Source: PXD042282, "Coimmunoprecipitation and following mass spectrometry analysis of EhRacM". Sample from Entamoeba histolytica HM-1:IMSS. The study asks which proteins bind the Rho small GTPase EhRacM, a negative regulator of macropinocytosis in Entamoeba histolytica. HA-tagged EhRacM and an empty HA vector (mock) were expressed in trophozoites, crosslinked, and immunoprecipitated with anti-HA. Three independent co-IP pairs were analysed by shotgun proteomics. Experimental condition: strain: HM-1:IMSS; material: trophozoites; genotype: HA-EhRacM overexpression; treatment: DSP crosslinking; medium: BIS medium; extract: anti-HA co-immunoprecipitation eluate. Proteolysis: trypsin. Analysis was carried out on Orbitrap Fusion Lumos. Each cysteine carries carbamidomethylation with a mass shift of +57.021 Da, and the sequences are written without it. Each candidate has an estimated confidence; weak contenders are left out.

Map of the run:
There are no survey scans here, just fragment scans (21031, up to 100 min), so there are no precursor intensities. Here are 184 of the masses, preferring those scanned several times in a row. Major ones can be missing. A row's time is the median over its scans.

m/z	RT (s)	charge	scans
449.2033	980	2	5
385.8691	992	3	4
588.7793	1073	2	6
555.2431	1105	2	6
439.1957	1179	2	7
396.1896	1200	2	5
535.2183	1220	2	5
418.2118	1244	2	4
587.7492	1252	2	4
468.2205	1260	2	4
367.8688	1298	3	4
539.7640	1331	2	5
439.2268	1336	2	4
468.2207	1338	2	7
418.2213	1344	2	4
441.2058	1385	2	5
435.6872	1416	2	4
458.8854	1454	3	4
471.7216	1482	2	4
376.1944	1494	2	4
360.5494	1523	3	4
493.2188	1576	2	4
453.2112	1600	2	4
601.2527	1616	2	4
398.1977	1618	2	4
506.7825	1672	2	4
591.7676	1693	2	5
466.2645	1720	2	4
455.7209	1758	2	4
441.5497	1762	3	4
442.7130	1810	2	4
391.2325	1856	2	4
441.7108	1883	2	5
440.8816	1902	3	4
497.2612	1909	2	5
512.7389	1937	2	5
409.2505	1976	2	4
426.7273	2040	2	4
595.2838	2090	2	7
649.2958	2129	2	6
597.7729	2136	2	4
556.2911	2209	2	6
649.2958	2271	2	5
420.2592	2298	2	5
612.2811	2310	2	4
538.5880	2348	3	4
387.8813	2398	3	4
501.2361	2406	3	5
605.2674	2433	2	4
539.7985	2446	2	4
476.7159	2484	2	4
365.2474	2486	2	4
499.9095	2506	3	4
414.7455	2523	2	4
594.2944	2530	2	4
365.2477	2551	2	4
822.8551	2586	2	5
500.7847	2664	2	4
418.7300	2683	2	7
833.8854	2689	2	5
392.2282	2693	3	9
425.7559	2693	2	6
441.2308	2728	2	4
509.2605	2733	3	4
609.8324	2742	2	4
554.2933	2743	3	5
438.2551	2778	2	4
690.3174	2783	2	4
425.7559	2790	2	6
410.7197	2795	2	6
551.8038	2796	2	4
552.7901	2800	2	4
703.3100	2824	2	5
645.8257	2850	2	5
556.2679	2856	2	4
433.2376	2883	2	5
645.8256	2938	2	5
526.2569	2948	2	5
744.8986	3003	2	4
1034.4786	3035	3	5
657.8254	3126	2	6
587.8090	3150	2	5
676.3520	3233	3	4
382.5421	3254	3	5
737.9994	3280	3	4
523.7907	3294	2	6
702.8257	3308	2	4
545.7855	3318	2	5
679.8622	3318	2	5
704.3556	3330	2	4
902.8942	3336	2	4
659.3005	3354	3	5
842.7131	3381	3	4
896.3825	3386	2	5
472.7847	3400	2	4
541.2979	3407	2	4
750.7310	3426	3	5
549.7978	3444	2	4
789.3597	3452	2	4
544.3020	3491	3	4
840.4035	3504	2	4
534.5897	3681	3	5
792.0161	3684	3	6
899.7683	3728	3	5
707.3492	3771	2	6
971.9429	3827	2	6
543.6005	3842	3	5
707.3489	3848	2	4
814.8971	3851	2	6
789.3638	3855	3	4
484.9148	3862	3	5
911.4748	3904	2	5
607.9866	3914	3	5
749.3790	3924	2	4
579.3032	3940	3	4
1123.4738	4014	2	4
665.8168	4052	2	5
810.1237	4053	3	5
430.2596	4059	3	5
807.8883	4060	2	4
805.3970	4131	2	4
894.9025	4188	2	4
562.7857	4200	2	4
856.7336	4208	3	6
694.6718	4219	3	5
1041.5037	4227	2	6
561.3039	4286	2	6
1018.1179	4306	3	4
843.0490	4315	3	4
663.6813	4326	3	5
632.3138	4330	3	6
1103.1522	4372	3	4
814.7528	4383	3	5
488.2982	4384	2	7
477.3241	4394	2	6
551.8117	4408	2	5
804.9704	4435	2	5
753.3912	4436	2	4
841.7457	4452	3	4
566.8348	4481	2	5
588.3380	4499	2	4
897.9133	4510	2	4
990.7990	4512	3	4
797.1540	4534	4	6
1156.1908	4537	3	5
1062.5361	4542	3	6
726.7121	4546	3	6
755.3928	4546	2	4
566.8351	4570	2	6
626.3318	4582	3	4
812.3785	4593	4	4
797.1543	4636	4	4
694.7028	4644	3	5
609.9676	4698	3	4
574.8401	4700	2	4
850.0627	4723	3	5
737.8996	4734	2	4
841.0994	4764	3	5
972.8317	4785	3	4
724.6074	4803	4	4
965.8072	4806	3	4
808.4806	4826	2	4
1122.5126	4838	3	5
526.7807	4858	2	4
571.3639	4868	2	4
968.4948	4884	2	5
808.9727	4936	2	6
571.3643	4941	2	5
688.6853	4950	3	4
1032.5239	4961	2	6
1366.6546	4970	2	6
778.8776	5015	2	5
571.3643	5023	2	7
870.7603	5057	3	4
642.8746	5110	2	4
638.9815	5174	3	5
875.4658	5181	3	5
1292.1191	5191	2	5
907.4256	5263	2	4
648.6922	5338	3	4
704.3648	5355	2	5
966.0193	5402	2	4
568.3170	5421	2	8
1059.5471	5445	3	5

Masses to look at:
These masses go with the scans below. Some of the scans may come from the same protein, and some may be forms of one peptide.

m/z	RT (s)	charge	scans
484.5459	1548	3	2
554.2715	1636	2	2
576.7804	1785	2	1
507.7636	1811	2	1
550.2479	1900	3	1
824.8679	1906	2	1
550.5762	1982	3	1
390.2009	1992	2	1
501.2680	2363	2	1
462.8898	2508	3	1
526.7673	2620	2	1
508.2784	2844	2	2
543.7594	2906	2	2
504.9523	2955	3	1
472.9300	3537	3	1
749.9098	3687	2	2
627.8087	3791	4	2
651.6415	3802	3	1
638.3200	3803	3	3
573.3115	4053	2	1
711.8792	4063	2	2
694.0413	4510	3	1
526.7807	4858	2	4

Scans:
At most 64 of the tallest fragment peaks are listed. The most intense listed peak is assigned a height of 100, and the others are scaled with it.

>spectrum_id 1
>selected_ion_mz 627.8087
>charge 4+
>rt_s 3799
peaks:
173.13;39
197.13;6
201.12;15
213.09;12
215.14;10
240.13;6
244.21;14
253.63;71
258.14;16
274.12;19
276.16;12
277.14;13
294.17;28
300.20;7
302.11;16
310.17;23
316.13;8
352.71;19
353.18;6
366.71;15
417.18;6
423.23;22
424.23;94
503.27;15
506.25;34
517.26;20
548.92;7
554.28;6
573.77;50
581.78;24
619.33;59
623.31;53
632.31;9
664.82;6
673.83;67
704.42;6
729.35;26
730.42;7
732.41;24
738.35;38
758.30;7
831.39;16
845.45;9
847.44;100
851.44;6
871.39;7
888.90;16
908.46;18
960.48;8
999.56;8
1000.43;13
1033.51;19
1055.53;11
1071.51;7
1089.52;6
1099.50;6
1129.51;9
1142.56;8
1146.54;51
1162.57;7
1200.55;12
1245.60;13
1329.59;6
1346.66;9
Sequences that fit:
1. HRPDLLDWETVGEDDRANLEK (prob. 99%)
Annotated peaks:
173.13	internal-TV-CO
201.12	internal-TV
213.09	internal-PD
253.63	b4++
258.14	y2-H2O+
274.12	internal-DW-CO
276.16	y2+
277.14	b2-NH3+
294.17	b2+
302.11	internal-DW
310.17	b5++
316.13	internal-WE
366.71	b6++
417.18	internal-WET
423.23	y7++
424.23	b7++
506.25	b4+
517.26	b8++
554.28	internal-PDLLD
573.77	y10++
581.78	b9++
619.33	b5+
623.31	y11++
632.31	b10++
664.82	y12-H2O++
673.83	y12++
704.42	a6+
729.35	y13-H2O++
730.42	y6+
732.41	b6+
738.35	y13++
831.39	y14++
845.45	y7+
847.44	b7+
888.90	y15++
960.48	y8+
1033.51	b8+
1071.51	y9-H2O+
1089.52	y9+
1129.51	y10-NH3+
1146.54	y10+
1162.57	b9+
1245.60	y11+
1346.66	y12+

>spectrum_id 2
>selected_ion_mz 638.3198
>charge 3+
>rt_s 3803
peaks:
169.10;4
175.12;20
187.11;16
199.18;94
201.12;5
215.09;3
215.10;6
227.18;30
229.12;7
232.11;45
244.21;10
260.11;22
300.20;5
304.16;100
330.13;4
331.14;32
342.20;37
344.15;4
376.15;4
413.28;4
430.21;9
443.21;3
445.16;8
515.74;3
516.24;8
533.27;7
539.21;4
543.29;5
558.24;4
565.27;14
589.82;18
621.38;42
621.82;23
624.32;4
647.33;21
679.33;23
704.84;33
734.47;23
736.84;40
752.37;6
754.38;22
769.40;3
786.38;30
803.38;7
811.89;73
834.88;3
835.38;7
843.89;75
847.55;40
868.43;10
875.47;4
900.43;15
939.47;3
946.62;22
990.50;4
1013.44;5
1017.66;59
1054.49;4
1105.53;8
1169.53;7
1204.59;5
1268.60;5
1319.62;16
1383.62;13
Sequences that fit:
1. LLDVDDIVNM(+15.99)PRPDER (prob. 99%)
Annotated peaks:
175.12	y1+
187.11	internal-DV-CO
199.18	a2+
201.12	internal-LD-CO
215.10	internal-DV
227.18	b2+
229.12	internal-LD
304.16	y2+
330.13	internal-DVD
342.20	b3+
344.15	internal-DDI
443.21	internal-LDVD
445.16	internal-DVDD
515.74	y8++
516.24	y4+
533.27	y9-CH4SO++
565.27	y9++
589.82	y10-CH4SO++
621.82	y10++
647.33	y11-CH4SO++
679.33	y11++
704.84	y12-CH4SO++
736.84	y12++
752.37	y6-NH3+
754.38	y13-CH4SO++
769.40	y6+
786.38	y13++
811.89	y14-CH4SO++
834.88	y14-H2O++
835.38	y14-NH3++
843.89	y14++
868.43	y15-CH4SO++
900.43	y15++
1013.44	y8-NH3+
Probable second peptide in the scan: CVAVLLPHVIR, charge 2, m/z 638.88; its peaks: b2+ 260.11, b3+ 331.14, b4+ 430.21, b5+ 543.29, y5+ 621.38, y6+ 734.47, y7+ 847.55, y8+ 946.62, y9+ 1017.66

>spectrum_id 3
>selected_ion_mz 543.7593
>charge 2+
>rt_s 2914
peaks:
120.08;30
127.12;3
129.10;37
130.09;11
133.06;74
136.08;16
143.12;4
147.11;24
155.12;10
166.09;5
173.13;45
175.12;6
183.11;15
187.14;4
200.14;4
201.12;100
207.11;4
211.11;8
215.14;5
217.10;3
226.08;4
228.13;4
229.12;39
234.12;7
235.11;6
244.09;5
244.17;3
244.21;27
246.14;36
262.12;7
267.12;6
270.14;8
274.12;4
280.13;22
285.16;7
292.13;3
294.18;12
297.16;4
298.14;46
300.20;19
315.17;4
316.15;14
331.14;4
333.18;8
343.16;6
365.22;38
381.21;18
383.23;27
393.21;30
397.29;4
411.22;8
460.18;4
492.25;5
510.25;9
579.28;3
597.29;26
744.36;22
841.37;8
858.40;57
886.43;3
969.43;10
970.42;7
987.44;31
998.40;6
Sequences that fit:
1. VENFSESFK (prob. 99%)
Annotated peaks:
120.08	imm(F)
129.10	y1-H2O+
130.09	y1-NH3+
147.11	y1+
201.12	a2+
207.11	internal-FS-CO
211.11	b2-H2O+
217.10	internal-FS-H2O
226.08	internal-EN-H2O
229.12	b2+
234.12	internal-NF-CO
235.11	internal-FS
244.09	internal-EN
262.12	internal-NF
294.18	y2+
315.17	a3+
343.16	b3+
381.21	y3+
492.25	y4-H2O+
510.25	y4+
579.28	y5-H2O+
597.29	y5+
744.36	y6+
841.37	y7-NH3+
858.40	y7+
969.43	y8-H2O+
970.42	y8-NH3+
987.44	y8+

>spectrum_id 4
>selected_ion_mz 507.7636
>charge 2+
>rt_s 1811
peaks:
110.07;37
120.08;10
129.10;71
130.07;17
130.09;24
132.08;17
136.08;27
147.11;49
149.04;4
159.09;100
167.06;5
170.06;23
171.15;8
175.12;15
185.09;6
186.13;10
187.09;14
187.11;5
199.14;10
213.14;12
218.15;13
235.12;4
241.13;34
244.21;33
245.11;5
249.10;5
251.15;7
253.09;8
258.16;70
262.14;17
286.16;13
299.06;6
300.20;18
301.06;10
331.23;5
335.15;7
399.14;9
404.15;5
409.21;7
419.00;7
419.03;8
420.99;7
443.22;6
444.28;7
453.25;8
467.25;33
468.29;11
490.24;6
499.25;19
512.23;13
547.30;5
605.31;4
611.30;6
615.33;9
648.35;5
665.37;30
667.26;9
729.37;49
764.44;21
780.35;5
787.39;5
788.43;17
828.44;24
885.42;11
Sequences that fit:
1. WVNM(+15.99)HLAK (prob. 99%)
Annotated peaks:
110.07	imm(H)
129.10	y1-H2O+
130.09	y1-NH3+
147.11	y1+
159.09	imm(W)
218.15	y2+
251.15	internal-HL
258.16	a2+
286.16	b2+
331.23	y3+
399.14	internal-NM(+15.99)H
468.29	y4+
499.25	p-NH3++
512.23	internal-NM(+15.99)HL
615.33	y5+
665.37	y6-CH4SO+
667.26	b5-NH3+
729.37	y6+
764.44	y7-CH4SO+
780.35	b6-NH3+
828.44	y7+

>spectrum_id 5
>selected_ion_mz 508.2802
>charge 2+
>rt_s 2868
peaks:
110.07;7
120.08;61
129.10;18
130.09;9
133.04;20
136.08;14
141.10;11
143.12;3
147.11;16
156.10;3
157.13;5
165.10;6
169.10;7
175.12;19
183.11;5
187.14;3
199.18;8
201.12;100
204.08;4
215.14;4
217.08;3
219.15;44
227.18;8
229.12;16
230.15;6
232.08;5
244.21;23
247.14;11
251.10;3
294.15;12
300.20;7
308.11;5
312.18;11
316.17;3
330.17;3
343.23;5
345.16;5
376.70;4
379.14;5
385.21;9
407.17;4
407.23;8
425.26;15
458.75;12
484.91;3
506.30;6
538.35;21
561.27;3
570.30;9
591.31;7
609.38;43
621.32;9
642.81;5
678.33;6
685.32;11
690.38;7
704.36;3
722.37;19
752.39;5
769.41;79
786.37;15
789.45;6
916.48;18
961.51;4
Sequences that fit:
1. VFCALIHR (prob. 99%)
Annotated peaks:
110.07	imm(H)
120.08	imm(F)
133.04	imm(C(cam))
175.12	y1+
199.18	internal-LI-CO
204.08	internal-CA-CO
219.15	a2+
227.18	internal-LI
232.08	internal-CA
247.14	b2+
308.11	internal-FC
312.18	y2+
345.16	internal-CAL
376.70	y6-NH3++
379.14	internal-FCA
385.21	y6++
407.17	b3+
425.26	y3+
458.75	y7++
538.35	y4+
609.38	y5+
752.39	y6-NH3+
769.41	y6+
916.48	y7+

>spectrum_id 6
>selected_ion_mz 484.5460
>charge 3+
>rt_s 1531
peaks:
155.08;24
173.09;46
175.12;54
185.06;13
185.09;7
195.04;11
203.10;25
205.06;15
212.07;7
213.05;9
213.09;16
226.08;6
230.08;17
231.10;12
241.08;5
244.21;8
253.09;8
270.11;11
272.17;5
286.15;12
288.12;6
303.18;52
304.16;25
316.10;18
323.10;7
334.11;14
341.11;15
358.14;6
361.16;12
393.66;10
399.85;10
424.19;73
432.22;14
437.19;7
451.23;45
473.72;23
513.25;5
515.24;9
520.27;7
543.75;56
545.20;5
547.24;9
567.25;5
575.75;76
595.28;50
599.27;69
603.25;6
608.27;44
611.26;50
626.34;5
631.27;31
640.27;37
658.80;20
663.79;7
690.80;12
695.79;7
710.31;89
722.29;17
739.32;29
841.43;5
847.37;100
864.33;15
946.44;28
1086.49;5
Sequences that fit:
1. ATEGM(+15.99)VHDYEQR (prob. 99%)
Annotated peaks:
155.08	b2-H2O+
173.09	b2+
175.12	y1+
203.10	internal-TE-CO
205.06	internal-GM(+15.99)
213.09	internal-TE-H2O
231.10	internal-TE
253.09	internal-HD
270.11	internal-TEG-H2O
286.15	y2-NH3+
288.12	internal-TEG
303.18	y2+
316.10	internal-EGM(+15.99)-H2O
334.11	internal-EGM(+15.99)
424.19	y6++
432.22	y3+
473.72	y7++
515.24	y8-CH4SO++
543.75	y9-CH4SO++
545.20	internal-HDYE
547.24	y8++
575.75	y9++
595.28	y4+
608.27	y10-CH4SO++
631.27	y10-H2O++
640.27	y10++
658.80	y11-CH4SO++
690.80	y11++
710.31	y5+
847.37	y6+
946.44	y7+
1086.49	y9-CH4SO+
Probable second peptide in the scan: DNQCFER, charge 2, m/z 484.70; its peaks: b2+ 230.08, y2+ 304.16, b3+ 358.14, y3+ 451.23, y4+ 611.26, y5+ 739.32

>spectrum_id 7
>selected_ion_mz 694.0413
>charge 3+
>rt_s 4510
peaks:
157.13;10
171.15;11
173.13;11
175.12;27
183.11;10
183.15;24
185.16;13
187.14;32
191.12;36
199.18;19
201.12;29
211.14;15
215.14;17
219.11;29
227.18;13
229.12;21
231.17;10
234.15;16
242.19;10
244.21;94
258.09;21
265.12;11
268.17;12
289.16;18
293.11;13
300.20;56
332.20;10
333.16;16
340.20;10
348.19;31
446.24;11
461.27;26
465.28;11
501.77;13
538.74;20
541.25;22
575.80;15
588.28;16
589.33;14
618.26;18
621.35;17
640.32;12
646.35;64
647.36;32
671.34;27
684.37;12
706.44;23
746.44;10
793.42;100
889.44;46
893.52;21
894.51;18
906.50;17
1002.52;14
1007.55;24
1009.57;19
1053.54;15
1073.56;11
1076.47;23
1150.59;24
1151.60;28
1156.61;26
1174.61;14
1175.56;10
Sequences that fit:
1. AFIKEQGDLATLFGQINSK (prob. 99%)
Annotated peaks:
191.12	a2+
219.11	b2+
234.15	y2+
332.20	b3+
333.16	internal-FGQ
348.19	y3+
446.24	internal-LFGQ
461.27	y4+
501.77	b9++
589.33	b5+
646.35	y6+
793.42	y7+
889.44	b8+
906.50	y8+
1002.52	b9+
1007.55	y9+
1073.56	b10+
1156.61	b11-H2O+
1174.61	b11+

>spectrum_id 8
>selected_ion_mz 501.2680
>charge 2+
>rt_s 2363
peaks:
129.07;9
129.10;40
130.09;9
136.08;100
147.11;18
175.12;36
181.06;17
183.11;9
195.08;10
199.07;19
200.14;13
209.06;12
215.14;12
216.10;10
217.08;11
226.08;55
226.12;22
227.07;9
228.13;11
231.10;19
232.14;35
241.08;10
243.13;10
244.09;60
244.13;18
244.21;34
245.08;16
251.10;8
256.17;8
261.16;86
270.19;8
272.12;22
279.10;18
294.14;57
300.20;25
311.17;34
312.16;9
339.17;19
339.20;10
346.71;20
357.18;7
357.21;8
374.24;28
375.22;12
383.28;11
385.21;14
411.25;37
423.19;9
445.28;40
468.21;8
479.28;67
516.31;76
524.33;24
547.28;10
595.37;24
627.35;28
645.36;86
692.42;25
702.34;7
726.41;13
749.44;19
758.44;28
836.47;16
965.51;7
Sequences that fit:
1. ENIEAAINK (prob. 99%)
Annotated peaks:
129.10	y1-H2O+
130.09	y1-NH3+
147.11	y1+
216.10	a2+
226.08	b2-H2O+
227.07	b2-NH3+
244.09	b2+
244.13	y2-NH3+
256.17	internal-AAI
261.16	y2+
272.12	internal-EAA
339.17	b3-H2O+
357.18	b3+
357.21	y3-NH3+
374.24	y3+
385.21	internal-IEAA
445.28	y4+
468.21	b4-H2O+
516.31	y5+
627.35	y6-H2O+
645.36	y6+
758.44	y7+
Probable second peptide in the scan: EEYDESGPAIVHR, charge 3, m/z 501.24; its peaks: y1+ 175.12, y3+ 411.25, y4+ 524.33, y5+ 595.37, y6+ 692.42, y7+ 749.44, y8+ 836.47, y9+ 965.51

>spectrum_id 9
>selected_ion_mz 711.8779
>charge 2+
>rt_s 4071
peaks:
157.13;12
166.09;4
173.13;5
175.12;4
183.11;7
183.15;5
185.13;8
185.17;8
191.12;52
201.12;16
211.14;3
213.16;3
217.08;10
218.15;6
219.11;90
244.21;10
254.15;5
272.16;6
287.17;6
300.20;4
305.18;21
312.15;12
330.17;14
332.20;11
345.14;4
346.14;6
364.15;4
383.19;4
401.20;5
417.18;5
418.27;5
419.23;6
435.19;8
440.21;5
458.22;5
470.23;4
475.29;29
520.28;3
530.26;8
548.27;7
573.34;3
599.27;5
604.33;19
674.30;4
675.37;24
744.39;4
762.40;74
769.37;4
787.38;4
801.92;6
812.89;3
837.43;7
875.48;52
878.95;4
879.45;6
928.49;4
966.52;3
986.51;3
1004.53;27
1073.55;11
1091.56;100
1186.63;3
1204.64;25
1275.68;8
Sequences that fit:
1. FAISELSAEGLSAK (prob. 99%)
Annotated peaks:
157.13	internal-AI-CO
185.13	internal-AI
191.12	a2+
201.12	y2-NH3+
217.08	internal-SE
218.15	y2+
219.11	b2+
254.15	internal-AIS-H2O
272.16	internal-AIS
287.17	y3-H2O+
305.18	y3+
312.15	internal-ISE-H2O
330.17	internal-ISE
332.20	b3+
345.14	internal-SAEG
401.20	internal-AISE
418.27	y4+
419.23	b4+
475.29	y5+
520.28	a5+
530.26	b5-H2O+
548.27	b5+
604.33	y6+
675.37	y7+
744.39	y8-H2O+
762.40	y8+
875.48	y9+
986.51	y10-H2O+
1004.53	y10+
1073.55	y11-H2O+
1091.56	y11+
1186.63	y12-H2O+
1204.64	y12+
1275.68	y13+

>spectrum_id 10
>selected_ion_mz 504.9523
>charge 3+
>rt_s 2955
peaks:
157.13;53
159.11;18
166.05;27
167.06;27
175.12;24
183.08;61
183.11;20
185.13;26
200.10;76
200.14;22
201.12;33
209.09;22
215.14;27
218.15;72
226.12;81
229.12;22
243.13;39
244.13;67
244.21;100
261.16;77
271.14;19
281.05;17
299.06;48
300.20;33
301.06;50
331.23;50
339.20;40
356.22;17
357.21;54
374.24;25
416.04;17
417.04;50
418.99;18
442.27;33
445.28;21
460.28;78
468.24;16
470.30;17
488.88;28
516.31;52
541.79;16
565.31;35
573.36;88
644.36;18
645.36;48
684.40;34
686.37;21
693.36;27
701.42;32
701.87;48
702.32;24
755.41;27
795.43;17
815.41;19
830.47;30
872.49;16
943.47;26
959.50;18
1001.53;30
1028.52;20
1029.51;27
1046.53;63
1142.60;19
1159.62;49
Relative to scan 8, this peptide measures about 511.31 Da heavier. Recurring here: scan 8's y2+, y3+, y4+, y5+ and y6+. Moved by the same mass: that scan's b2+ to 755.41 (b7+ here).
Sequences that fit:
1. AQALKENIEAAINK (prob. 99%)
Annotated peaks:
183.08	b2-NH3+
200.10	b2+
244.13	y2-NH3+
261.16	y2+
271.14	b3+
357.21	y3-NH3+
374.24	y3+
442.27	internal-ALKE
445.28	y4+
516.31	y5+
565.31	y10++
645.36	y6+
755.41	b7+
1001.53	y9+
Probable second peptide in the scan: IDKLSEEQIELAK, charge 3, m/z 505.95; its peaks: y2+ 218.15, b2+ 229.12, y3+ 331.23, y4+ 460.28, b4+ 470.30, y5+ 573.36, b6+ 686.37, y6+ 701.42, b7+ 815.41, b8+ 943.47, y8+ 959.50, y9+ 1046.53, y10+ 1159.62

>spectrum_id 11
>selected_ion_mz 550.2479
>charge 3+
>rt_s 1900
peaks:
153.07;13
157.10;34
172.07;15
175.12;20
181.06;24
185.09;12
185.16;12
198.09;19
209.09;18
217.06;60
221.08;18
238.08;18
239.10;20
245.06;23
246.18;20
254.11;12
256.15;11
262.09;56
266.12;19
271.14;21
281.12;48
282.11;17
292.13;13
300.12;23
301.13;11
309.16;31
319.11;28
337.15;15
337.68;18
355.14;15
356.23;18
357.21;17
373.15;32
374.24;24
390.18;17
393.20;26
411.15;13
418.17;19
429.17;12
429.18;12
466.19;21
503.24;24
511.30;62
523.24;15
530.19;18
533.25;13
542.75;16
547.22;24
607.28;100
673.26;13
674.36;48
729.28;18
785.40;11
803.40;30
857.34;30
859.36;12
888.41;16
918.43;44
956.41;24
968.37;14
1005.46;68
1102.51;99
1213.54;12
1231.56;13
Sequences that fit:
1. M(+15.99)NGVEPSDEYHQVK (prob. 99%)
Annotated peaks:
157.10	internal-GV
172.07	internal-NG
185.09	internal-PS
198.09	b2-CH4SO+
245.06	b2-NH3+
246.18	y2+
256.15	y4++
262.09	b2+
266.12	internal-HQ
271.14	internal-NGV
282.11	internal-PSD-H2O
300.12	internal-PSD
301.13	internal-YH
319.11	b3+
337.68	y5++
356.23	y3-H2O+
357.21	y3-NH3+
374.24	y3+
390.18	a4+
393.20	y6-H2O++
418.17	b4+
503.24	y8++
511.30	y4+
530.19	b5-NH3+
542.75	y9-H2O++
547.22	b5+
607.28	y10-H2O++
674.36	y5+
729.28	internal-PSDEYH
785.40	y6-H2O+
803.40	y6+
918.43	y7+
1005.46	y8+
1102.51	y9+
1213.54	y10-H2O+
1231.56	y10+

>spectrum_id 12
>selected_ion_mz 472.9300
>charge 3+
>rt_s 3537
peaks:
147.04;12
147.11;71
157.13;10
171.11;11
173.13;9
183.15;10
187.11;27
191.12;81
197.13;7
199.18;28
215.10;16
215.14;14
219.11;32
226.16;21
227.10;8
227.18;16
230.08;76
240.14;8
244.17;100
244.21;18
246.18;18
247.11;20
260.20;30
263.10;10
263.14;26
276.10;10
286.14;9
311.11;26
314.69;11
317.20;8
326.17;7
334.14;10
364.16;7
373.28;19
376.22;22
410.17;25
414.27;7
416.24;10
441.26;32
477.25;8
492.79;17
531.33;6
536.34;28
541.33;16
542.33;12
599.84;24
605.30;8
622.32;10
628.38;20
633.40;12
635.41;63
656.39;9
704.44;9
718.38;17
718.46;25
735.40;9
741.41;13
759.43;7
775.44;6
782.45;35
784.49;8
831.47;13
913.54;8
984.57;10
Sequences that fit:
1. AFDVAEKELGIPK (prob. 99%)
Annotated peaks:
147.11	y1+
191.12	a2+
219.11	b2+
226.16	y2-H2O+
244.17	y2+
286.14	internal-DVA
334.14	b3+
414.27	y4+
492.79	y9++
542.33	y10++
599.84	y11++
656.39	y6+
784.49	y7+
913.54	y8+
984.57	y9+
Probable second peptide in the scan: YM(+15.99)VYLLK, charge 2, m/z 473.26; its peaks: y2+ 260.20, b2+ 311.11, y3+ 373.28, b3+ 410.17, y4+ 536.34, y5+ 635.41, y6+ 782.45

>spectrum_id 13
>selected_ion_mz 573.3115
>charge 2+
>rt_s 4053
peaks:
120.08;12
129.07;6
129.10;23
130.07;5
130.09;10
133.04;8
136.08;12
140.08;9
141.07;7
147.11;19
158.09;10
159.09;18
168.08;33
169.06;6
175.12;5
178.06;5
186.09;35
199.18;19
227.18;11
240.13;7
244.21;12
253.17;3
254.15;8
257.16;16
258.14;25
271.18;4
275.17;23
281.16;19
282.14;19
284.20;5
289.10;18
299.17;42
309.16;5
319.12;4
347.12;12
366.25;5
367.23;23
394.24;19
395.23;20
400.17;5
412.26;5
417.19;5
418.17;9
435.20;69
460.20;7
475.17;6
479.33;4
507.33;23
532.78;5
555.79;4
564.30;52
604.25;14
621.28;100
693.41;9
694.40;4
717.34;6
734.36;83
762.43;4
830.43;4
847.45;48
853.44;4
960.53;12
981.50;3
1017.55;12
Sequences that fit:
1. QGLLLWCQK (prob. 99%)
Annotated peaks:
129.10	y1-H2O+
130.09	y1-NH3+
133.04	imm(C(cam))
147.11	y1+
158.09	a2+
159.09	imm(W)
168.08	b2-H2O+
169.06	b2-NH3+
186.09	b2+
199.18	internal-LL-CO
227.18	internal-LL
257.16	y2-H2O+
258.14	y2-NH3+
271.18	a3+
275.17	y2+
281.16	b3-H2O+
282.14	b3-NH3+
284.20	internal-GLL
289.10	internal-CQ
299.17	b3+
319.12	internal-WC-CO
347.12	internal-WC
394.24	b4-H2O+
395.23	b4-NH3+
412.26	b4+
417.19	y3-H2O+
418.17	y3-NH3+
435.20	y3+
460.20	internal-LWC
475.17	internal-WCQ
507.33	b5-H2O+
564.30	p-H2O++
604.25	y4-NH3+
621.28	y4+
693.41	b6-H2O+
717.34	y5-NH3+
734.36	y5+
830.43	y6-NH3+
847.45	y6+
853.44	b7-H2O+
960.53	y7+
981.50	b8-H2O+
1017.55	y8+

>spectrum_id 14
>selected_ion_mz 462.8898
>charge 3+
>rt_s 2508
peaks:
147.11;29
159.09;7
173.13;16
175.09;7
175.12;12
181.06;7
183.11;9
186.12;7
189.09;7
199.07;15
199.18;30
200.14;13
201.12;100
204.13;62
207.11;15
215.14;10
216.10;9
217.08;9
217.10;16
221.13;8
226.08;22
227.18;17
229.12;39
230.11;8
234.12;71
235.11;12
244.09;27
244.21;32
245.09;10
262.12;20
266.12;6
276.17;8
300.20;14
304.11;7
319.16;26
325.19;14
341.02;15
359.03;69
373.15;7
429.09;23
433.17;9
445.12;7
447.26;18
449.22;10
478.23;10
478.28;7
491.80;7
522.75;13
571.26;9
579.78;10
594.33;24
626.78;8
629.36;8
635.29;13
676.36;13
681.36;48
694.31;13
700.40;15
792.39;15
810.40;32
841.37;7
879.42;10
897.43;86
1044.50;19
Relative to scan 3, this peptide measures about 300.14 Da heavier. Recurring here: that scan's b2+ and y1+. Moved by the same mass: scan 3's y2+ to 594.33 (y5+ here), y3+ to 681.36 (y6+ here), y4+ to 810.40 (y7+ here), y5+ to 897.43 (y8+ here), y6+ to 1044.50 (y9+ here).
Sequences that fit:
1. VENFSESFKDGK (prob. 99%)
Annotated peaks:
147.11	y1+
186.12	y2-H2O+
189.09	internal-SE-CO
199.07	internal-SE-H2O
201.12	a2+
204.13	y2+
207.11	internal-FS-CO
216.10	internal-EN-CO
217.08	internal-SE
217.10	internal-FS-H2O
226.08	internal-EN-H2O
229.12	b2+
234.12	internal-NF-CO
235.11	internal-FS
244.09	internal-EN
262.12	internal-NF
276.17	internal-FK
304.11	internal-SES
319.16	y3+
447.26	y4+
449.22	y8++
478.23	internal-SFKD
522.75	y9++
571.26	y10-NH3++
579.78	y10++
594.33	y5+
635.29	y11-H2O++
681.36	y6+
792.39	y7-H2O+
810.40	y7+
879.42	y8-H2O+
897.43	y8+
1044.50	y9+

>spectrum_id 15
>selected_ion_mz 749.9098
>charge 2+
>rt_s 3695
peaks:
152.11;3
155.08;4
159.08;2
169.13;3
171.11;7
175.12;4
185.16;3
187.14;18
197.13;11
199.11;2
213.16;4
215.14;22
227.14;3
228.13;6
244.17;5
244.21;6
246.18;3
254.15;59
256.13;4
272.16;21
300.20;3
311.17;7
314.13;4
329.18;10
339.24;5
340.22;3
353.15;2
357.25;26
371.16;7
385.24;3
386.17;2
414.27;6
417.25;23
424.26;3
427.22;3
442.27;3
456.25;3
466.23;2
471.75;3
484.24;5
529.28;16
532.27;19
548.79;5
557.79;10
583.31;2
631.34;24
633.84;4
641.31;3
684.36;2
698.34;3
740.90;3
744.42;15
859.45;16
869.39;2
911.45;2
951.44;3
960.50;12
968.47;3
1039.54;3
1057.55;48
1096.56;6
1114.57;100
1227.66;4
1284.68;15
Sequences that fit:
1. LTGIGPTDIVDGNVK (prob. 99%)
Annotated peaks:
155.08	internal-GP
159.08	internal-TG
171.11	internal-GI
185.16	internal-IV-CO
187.14	a2+
197.13	b2-H2O+
199.11	internal-PT
213.16	internal-IV
215.14	b2+
228.13	internal-GIG
244.17	a3+
246.18	y2+
254.15	b3-H2O+
256.13	internal-GPT
272.16	b3+
314.13	internal-PTD
329.18	internal-TGIG
357.25	a4+
371.16	internal-GPTD
385.24	b4+
386.17	internal-VDGN
414.27	a5+
417.25	y4+
424.26	b5-H2O+
427.22	internal-PTDI
442.27	b5+
471.75	y9-H2O++
529.28	y10++
532.27	y5+
548.79	y11-H2O++
557.79	y11++
631.34	y6+
633.84	y13-H2O++
641.31	internal-PTDIVD
684.36	y14-H2O++
740.90	p-H2O++
744.42	y7+
859.45	y8+
960.50	y9+
1039.54	y10-H2O+
1057.55	y10+
1096.56	y11-H2O+
1114.57	y11+
1227.66	y12+
1284.68	y13+

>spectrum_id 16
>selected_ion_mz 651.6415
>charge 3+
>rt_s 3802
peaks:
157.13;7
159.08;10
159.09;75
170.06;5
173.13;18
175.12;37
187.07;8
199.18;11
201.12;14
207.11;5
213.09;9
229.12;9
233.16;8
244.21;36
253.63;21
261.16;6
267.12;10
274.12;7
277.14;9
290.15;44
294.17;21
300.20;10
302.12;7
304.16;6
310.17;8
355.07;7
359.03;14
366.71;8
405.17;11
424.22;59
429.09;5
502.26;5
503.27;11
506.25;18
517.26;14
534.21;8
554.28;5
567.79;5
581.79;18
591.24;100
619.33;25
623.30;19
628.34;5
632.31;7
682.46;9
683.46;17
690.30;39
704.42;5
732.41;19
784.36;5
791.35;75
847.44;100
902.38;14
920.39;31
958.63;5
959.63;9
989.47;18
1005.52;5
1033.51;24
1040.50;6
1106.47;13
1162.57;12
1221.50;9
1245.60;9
Relative to scan 1, the neutral mass is about 555.30 Da lighter. Recurring here: that scan's b6++, b7+, b7++, b8+, b8++, b9+, b9++ and b10++. Shifted by that mass: that scan's y6+ to 175.12 (y1+ here), y7+ to 290.15 (y2+ here), y8+ to 405.17 (y3+ here), y9+ to 534.21 (y4+ here), y10+ to 591.24 (y5+ here).
Sequences that fit:
1. HRPDLLDWETVGEDDR (prob. 99%)
Annotated peaks:
159.08	internal-GE-CO
159.09	imm(W)
173.13	internal-TV-CO
175.12	y1+
187.07	internal-GE
201.12	internal-TV
213.09	internal-PD
229.12	internal-DL
253.63	b4++
274.12	internal-DW-CO
277.14	b2-NH3+
290.15	y2+
294.17	b2+
302.12	internal-DW
310.17	b5++
366.71	b6++
405.17	y3+
424.22	b7++
506.25	b4+
517.26	b8++
534.21	y4+
554.28	internal-PDLLD
581.79	b9++
591.24	y5+
619.33	b5+
623.30	b10-H2O++
632.31	b10++
690.30	y6+
704.42	a6+
732.41	b6+
791.35	y7+
847.44	b7+
902.38	y8-H2O+
920.39	y8+
1033.51	b8+
1106.47	y9+
1162.57	b9+
1221.50	y10+
1245.60	b10-H2O+

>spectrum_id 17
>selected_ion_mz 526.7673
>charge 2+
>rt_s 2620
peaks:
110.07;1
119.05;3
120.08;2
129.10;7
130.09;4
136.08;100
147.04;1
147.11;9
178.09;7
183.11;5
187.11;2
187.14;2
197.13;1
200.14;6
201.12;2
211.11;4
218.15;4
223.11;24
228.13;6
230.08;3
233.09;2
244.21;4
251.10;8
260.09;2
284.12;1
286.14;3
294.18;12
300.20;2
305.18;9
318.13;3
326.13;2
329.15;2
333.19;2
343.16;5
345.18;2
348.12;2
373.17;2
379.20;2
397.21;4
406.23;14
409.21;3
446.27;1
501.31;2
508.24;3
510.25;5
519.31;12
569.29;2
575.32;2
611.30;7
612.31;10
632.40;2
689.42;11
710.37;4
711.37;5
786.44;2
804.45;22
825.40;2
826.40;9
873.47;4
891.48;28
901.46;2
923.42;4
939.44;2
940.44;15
Sequences that fit:
1. INDVTTDFK (prob. 99%)
Annotated peaks:
120.08	imm(F)
129.10	y1-H2O+
130.09	y1-NH3+
147.11	y1+
200.14	a2+
211.11	b2-NH3+
228.13	b2+
294.18	y2+
326.13	b3-NH3+
343.16	b3+
409.21	y3+
510.25	y4+
611.30	y5+
710.37	y6+
825.40	y7+
939.44	y8+

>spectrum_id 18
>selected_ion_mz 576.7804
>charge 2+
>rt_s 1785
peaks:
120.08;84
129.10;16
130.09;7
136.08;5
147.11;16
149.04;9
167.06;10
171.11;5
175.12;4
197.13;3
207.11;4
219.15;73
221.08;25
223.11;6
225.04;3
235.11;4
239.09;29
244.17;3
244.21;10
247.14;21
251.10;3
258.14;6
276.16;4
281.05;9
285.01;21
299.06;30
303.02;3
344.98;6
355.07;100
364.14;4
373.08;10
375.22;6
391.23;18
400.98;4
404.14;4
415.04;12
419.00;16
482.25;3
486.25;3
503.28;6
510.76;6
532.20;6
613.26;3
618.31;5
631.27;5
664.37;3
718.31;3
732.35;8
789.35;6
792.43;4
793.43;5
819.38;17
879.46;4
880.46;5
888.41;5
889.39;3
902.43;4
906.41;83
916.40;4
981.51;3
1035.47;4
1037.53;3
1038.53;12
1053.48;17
Sequences that fit:
1. VFSSNDQVEK (prob. 99%)
Annotated peaks:
120.08	imm(F)
129.10	y1-H2O+
130.09	y1-NH3+
147.11	y1+
207.11	internal-FS-CO
219.15	a2+
235.11	internal-FS
247.14	b2+
258.14	y2-H2O+
276.16	y2+
375.22	y3+
404.14	internal-SSND
486.25	y4-NH3+
503.28	y4+
618.31	y5+
732.35	y6+
819.38	y7+
888.41	y8-H2O+
889.39	y8-NH3+
906.41	y8+
1035.47	y9-H2O+
1053.48	y9+

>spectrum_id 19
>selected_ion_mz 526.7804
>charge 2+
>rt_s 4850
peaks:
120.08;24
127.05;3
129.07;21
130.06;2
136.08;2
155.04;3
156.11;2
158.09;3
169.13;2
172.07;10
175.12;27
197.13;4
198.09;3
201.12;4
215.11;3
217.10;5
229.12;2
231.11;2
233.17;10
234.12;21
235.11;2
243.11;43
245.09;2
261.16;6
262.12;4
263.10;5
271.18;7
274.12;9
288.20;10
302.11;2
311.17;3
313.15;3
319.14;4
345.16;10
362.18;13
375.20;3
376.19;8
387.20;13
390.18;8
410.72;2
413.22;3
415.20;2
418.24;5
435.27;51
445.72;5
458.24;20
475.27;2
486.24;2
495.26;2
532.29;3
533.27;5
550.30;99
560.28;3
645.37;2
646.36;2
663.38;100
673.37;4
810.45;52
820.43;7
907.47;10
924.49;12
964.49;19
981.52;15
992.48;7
Sequences that fit:
1. AGNFLDFLR (prob. 99%)
Annotated peaks:
120.08	imm(F)
129.07	b2+
158.09	y1-NH3+
172.07	internal-GN
175.12	y1+
201.12	internal-LD-CO
215.11	a3+
229.12	internal-LD
233.17	internal-FL-CO
234.12	internal-NF-CO
235.11	internal-DF-CO
243.11	b3+
261.16	internal-FL
262.12	internal-NF
263.10	internal-DF
271.18	y2-NH3+
288.20	y2+
319.14	internal-GNF
362.18	a4+
375.20	internal-NFL
376.19	internal-FLD
390.18	b4+
418.24	y3-NH3+
435.27	y3+
486.24	b5-NH3+
532.29	y4-H2O+
533.27	y4-NH3+
550.30	y4+
645.37	y5-H2O+
646.36	y5-NH3+
663.38	y5+
810.45	y6+
907.47	y7-NH3+
924.49	y7+
964.49	y8-NH3+
981.52	y8+

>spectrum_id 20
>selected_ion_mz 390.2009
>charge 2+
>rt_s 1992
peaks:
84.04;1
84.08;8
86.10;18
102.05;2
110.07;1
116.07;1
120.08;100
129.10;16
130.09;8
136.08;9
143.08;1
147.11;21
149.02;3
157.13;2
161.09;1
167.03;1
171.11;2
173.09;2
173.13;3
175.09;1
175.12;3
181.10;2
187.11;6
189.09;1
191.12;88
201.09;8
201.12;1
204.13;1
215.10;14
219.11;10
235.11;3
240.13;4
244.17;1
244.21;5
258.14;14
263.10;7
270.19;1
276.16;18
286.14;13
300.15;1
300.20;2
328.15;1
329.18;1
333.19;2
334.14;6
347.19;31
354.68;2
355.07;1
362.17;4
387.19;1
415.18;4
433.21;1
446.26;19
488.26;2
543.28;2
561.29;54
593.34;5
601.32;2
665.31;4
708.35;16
Compared with scan 12, this peptide measures about 637.38 Da lighter. Recurring here: scan 12's b2+, b3+ and y1+. Shifted by that mass: that scan's y8+ to 276.16 (y2+ here), y9+ to 347.19 (y3+ here).
Sequences that fit:
1. AFDVAEK (prob. 99%)
Annotated peaks:
84.04	imm(E-H2O)
84.08	imm(K-NH3)
102.05	imm(E)
120.08	imm(F)
129.10	y1-H2O+
130.09	y1-NH3+
147.11	y1+
171.11	internal-VA
173.09	internal-AE-CO
187.11	internal-DV-CO
191.12	a2+
201.09	internal-AE
215.10	internal-DV
219.11	b2+
235.11	internal-FD-CO
258.14	y2-H2O+
263.10	internal-FD
276.16	y2+
286.14	internal-DVA
300.15	internal-VAE
329.18	y3-H2O+
334.14	b3+
347.19	y3+
354.68	y6++
362.17	internal-FDV
415.18	internal-DVAE
433.21	b4+
446.26	y4+
543.28	y5-H2O+
561.29	y5+
708.35	y6+

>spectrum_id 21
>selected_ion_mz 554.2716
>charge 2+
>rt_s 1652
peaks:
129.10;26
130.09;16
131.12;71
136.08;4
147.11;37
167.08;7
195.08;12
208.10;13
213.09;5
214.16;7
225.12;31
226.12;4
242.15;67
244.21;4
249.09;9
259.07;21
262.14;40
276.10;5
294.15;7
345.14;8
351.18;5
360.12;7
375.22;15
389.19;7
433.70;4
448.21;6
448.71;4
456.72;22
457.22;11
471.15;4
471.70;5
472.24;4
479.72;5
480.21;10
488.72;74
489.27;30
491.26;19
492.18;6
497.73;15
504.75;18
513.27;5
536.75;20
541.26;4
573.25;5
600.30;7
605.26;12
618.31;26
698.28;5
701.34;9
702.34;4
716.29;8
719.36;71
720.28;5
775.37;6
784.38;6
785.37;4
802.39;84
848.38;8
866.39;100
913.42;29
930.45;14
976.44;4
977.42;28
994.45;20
Sequences that fit:
1. IQM(+15.99)TENLDK (prob. 99%)
Annotated peaks:
129.10	y1-H2O+
130.09	y1-NH3+
147.11	y1+
214.16	a2+
225.12	b2-NH3+
242.15	b2+
249.09	internal-M(+15.99)T
262.14	y2+
276.10	internal-QM(+15.99)
345.14	internal-TEN
351.18	y6-H2O++
375.22	y3+
389.19	b3+
433.70	y7++
472.24	y4-NH3+
488.72	y8-H2O++
489.27	y4+
492.18	internal-M(+15.99)TEN
497.73	y8++
600.30	y5-H2O+
618.31	y5+
701.34	y6-H2O+
702.34	y6-NH3+
716.29	b6-NH3+
719.36	y6+
802.39	y7-CH4SO+
848.38	y7-H2O+
866.39	y7+
930.45	y8-CH4SO+
976.44	y8-H2O+
977.42	y8-NH3+
994.45	y8+

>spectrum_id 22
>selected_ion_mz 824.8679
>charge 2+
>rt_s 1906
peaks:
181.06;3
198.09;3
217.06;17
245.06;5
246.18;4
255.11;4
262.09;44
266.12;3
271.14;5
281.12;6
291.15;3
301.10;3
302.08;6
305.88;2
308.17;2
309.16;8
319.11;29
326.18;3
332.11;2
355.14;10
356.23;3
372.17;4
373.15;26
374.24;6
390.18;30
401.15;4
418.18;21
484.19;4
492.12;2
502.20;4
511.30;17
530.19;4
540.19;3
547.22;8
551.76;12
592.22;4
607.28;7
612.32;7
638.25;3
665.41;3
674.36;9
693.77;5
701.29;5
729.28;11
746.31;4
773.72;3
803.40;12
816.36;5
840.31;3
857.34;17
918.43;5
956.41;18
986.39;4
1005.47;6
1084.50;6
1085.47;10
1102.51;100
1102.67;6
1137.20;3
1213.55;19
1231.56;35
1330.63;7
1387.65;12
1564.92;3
The same neutral mass as scan 11, in a different charge state and at about the same time. Shared peaks include that scan's y3+, y4+, y5+, y6+, y7+, y8+, y9+ and y10+.
Sequences that fit:
1. M(+15.99)NGVEPSDEYHQVK (prob. 99%)
Annotated peaks:
198.09	b2-CH4SO+
245.06	b2-NH3+
246.18	y2+
255.11	b3-CH4SO+
262.09	b2+
266.12	internal-HQ
271.14	internal-NGV
301.10	b3-H2O+
302.08	b3-NH3+
319.11	b3+
332.11	internal-SDE
356.23	y3-H2O+
374.24	y3+
390.18	a4+
401.15	b4-NH3+
418.18	b4+
511.30	y4+
530.19	b5-NH3+
547.22	b5+
551.76	y9++
592.22	internal-PSDEY
607.28	y10-H2O++
638.25	b11++
674.36	y5+
693.77	b12-NH3++
729.28	internal-PSDEYH
803.40	y6+
816.36	p-NH3++
918.43	y7+
1005.47	y8+
1084.50	y9-H2O+
1102.51	y9+
1213.55	y10-H2O+
1231.56	y10+
1330.63	y11+
1387.65	y12+

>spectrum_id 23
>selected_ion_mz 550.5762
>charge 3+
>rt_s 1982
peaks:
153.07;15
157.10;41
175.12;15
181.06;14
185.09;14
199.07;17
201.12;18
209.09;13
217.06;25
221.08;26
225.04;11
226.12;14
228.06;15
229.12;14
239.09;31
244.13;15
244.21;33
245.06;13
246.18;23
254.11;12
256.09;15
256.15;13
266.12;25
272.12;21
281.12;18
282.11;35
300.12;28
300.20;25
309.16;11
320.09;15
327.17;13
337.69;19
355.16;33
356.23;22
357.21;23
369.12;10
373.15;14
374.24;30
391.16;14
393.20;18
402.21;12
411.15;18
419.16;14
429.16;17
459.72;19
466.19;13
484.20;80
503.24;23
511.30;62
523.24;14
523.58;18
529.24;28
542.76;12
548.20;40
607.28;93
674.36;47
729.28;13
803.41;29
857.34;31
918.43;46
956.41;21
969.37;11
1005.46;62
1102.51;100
Relative to scan 11, this peptide measures about 0.98 Da heavier. Recurring here: that scan's y4++, y5+, y5++, y6+, y7+, y8+, y8++ and y9+. Shifted by that mass: scan 11's b3+ to 320.09, b4+ to 419.16, b5+ to 548.20.
Sequences that fit:
1. M(+15.99)N(+0.98)GVEPSDEYHQVK (prob. 95%)
Annotated peaks:
157.10	internal-GV
185.09	internal-PS
199.07	b2-CH4SO+
201.12	internal-VE-CO
229.12	internal-VE
245.06	b2-H2O+
246.18	y2+
256.09	b3-CH4SO+
256.15	y4++
266.12	internal-HQ
272.12	internal-N(+0.98)GV
282.11	internal-PSD-H2O
300.12	internal-PSD
320.09	b3+
337.69	y5++
355.16	b4-CH4SO+
356.23	y3-H2O+
357.21	y3-NH3+
374.24	y3+
391.16	a4+
393.20	y6-H2O++
402.21	y6++
419.16	b4+
429.16	internal-EPSD
459.72	y7++
484.20	b5-CH4SO+
503.24	y8++
511.30	y4+
529.24	p-CH4SO+++
542.76	y9-H2O++
548.20	b5+
607.28	y10-H2O++
674.36	y5+
729.28	internal-PSDEYH
803.41	y6+
918.43	y7+
1005.46	y8+
1102.51	y9+

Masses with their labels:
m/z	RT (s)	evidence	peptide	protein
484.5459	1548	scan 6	ATEGM(+15.99)VHDYEQR	Calponin homology domain protein, putative (C4LWU6)
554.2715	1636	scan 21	IQM(+15.99)TENLDK	Calponin homology domain protein, putative (C4LWU6)
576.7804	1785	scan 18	VFSSNDQVEK	Calponin homology domain protein, putative (C4LWU6)
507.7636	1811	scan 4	WVNM(+15.99)HLAK	Calponin homology domain protein, putative (C4LWU6)
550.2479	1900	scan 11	M(+15.99)NGVEPSDEYHQVK	Calponin homology domain protein, putative (C4LWU6)
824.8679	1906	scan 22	M(+15.99)NGVEPSDEYHQVK	Calponin homology domain protein, putative (C4LWU6)
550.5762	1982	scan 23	M(+15.99)N(+0.98)GVEPSDEYHQVK	Calponin homology domain protein, putative (C4LWU6)
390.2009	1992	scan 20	AFDVAEK	Calponin homology domain protein, putative (C4LWU6)
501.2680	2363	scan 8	ENIEAAINK	Calponin homology domain protein, putative (C4LWU6)
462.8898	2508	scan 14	VENFSESFKDGK	Calponin homology domain protein, putative (C4LWU6)
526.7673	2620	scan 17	INDVTTDFK	Calponin homology domain protein, putative (C4LWU6)
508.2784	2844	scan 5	VFCALIHR	Calponin homology domain protein, putative (C4LWU6)
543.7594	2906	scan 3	VENFSESFK	Calponin homology domain protein, putative (C4LWU6)
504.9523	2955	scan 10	AQALKENIEAAINK	Calponin homology domain protein, putative (C4LWU6)
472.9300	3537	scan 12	AFDVAEKELGIPK	Calponin homology domain protein, putative (C4LWU6)
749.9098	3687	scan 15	LTGIGPTDIVDGNVK	Calponin homology domain protein, putative (C4LWU6)
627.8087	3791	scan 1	HRPDLLDWETVGEDDRANLEK	Calponin homology domain protein, putative (C4LWU6)
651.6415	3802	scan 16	HRPDLLDWETVGEDDR	Calponin homology domain protein, putative (C4LWU6)
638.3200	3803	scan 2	LLDVDDIVNM(+15.99)PRPDER	Calponin homology domain protein, putative (C4LWU6)
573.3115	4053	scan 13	QGLLLWCQK	Calponin homology domain protein, putative (C4LWU6)
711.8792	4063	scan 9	FAISELSAEGLSAK	Calponin homology domain protein, putative (C4LWU6)
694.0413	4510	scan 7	AFIKEQGDLATLFGQINSK	Calponin homology domain protein, putative (C4LWU6)
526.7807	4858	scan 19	AGNFLDFLR	Calponin homology domain protein, putative (C4LWU6)

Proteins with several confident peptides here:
- Scans 1, 2, 3, 4, 5, 6, 7, 8, 9, 10, 11, 12, 13, 14, 15, 16, 17, 18, 19, 20, 21, 22 and 23: 21 peptides of Calponin homology domain protein, putative (EHI_199000, C4LWU6). These scans cover residues 21-28, 33-41, 68-76, 88-102, 115-137, 146-215, 227-236, 241-289 and 305-323 of its 619 residues.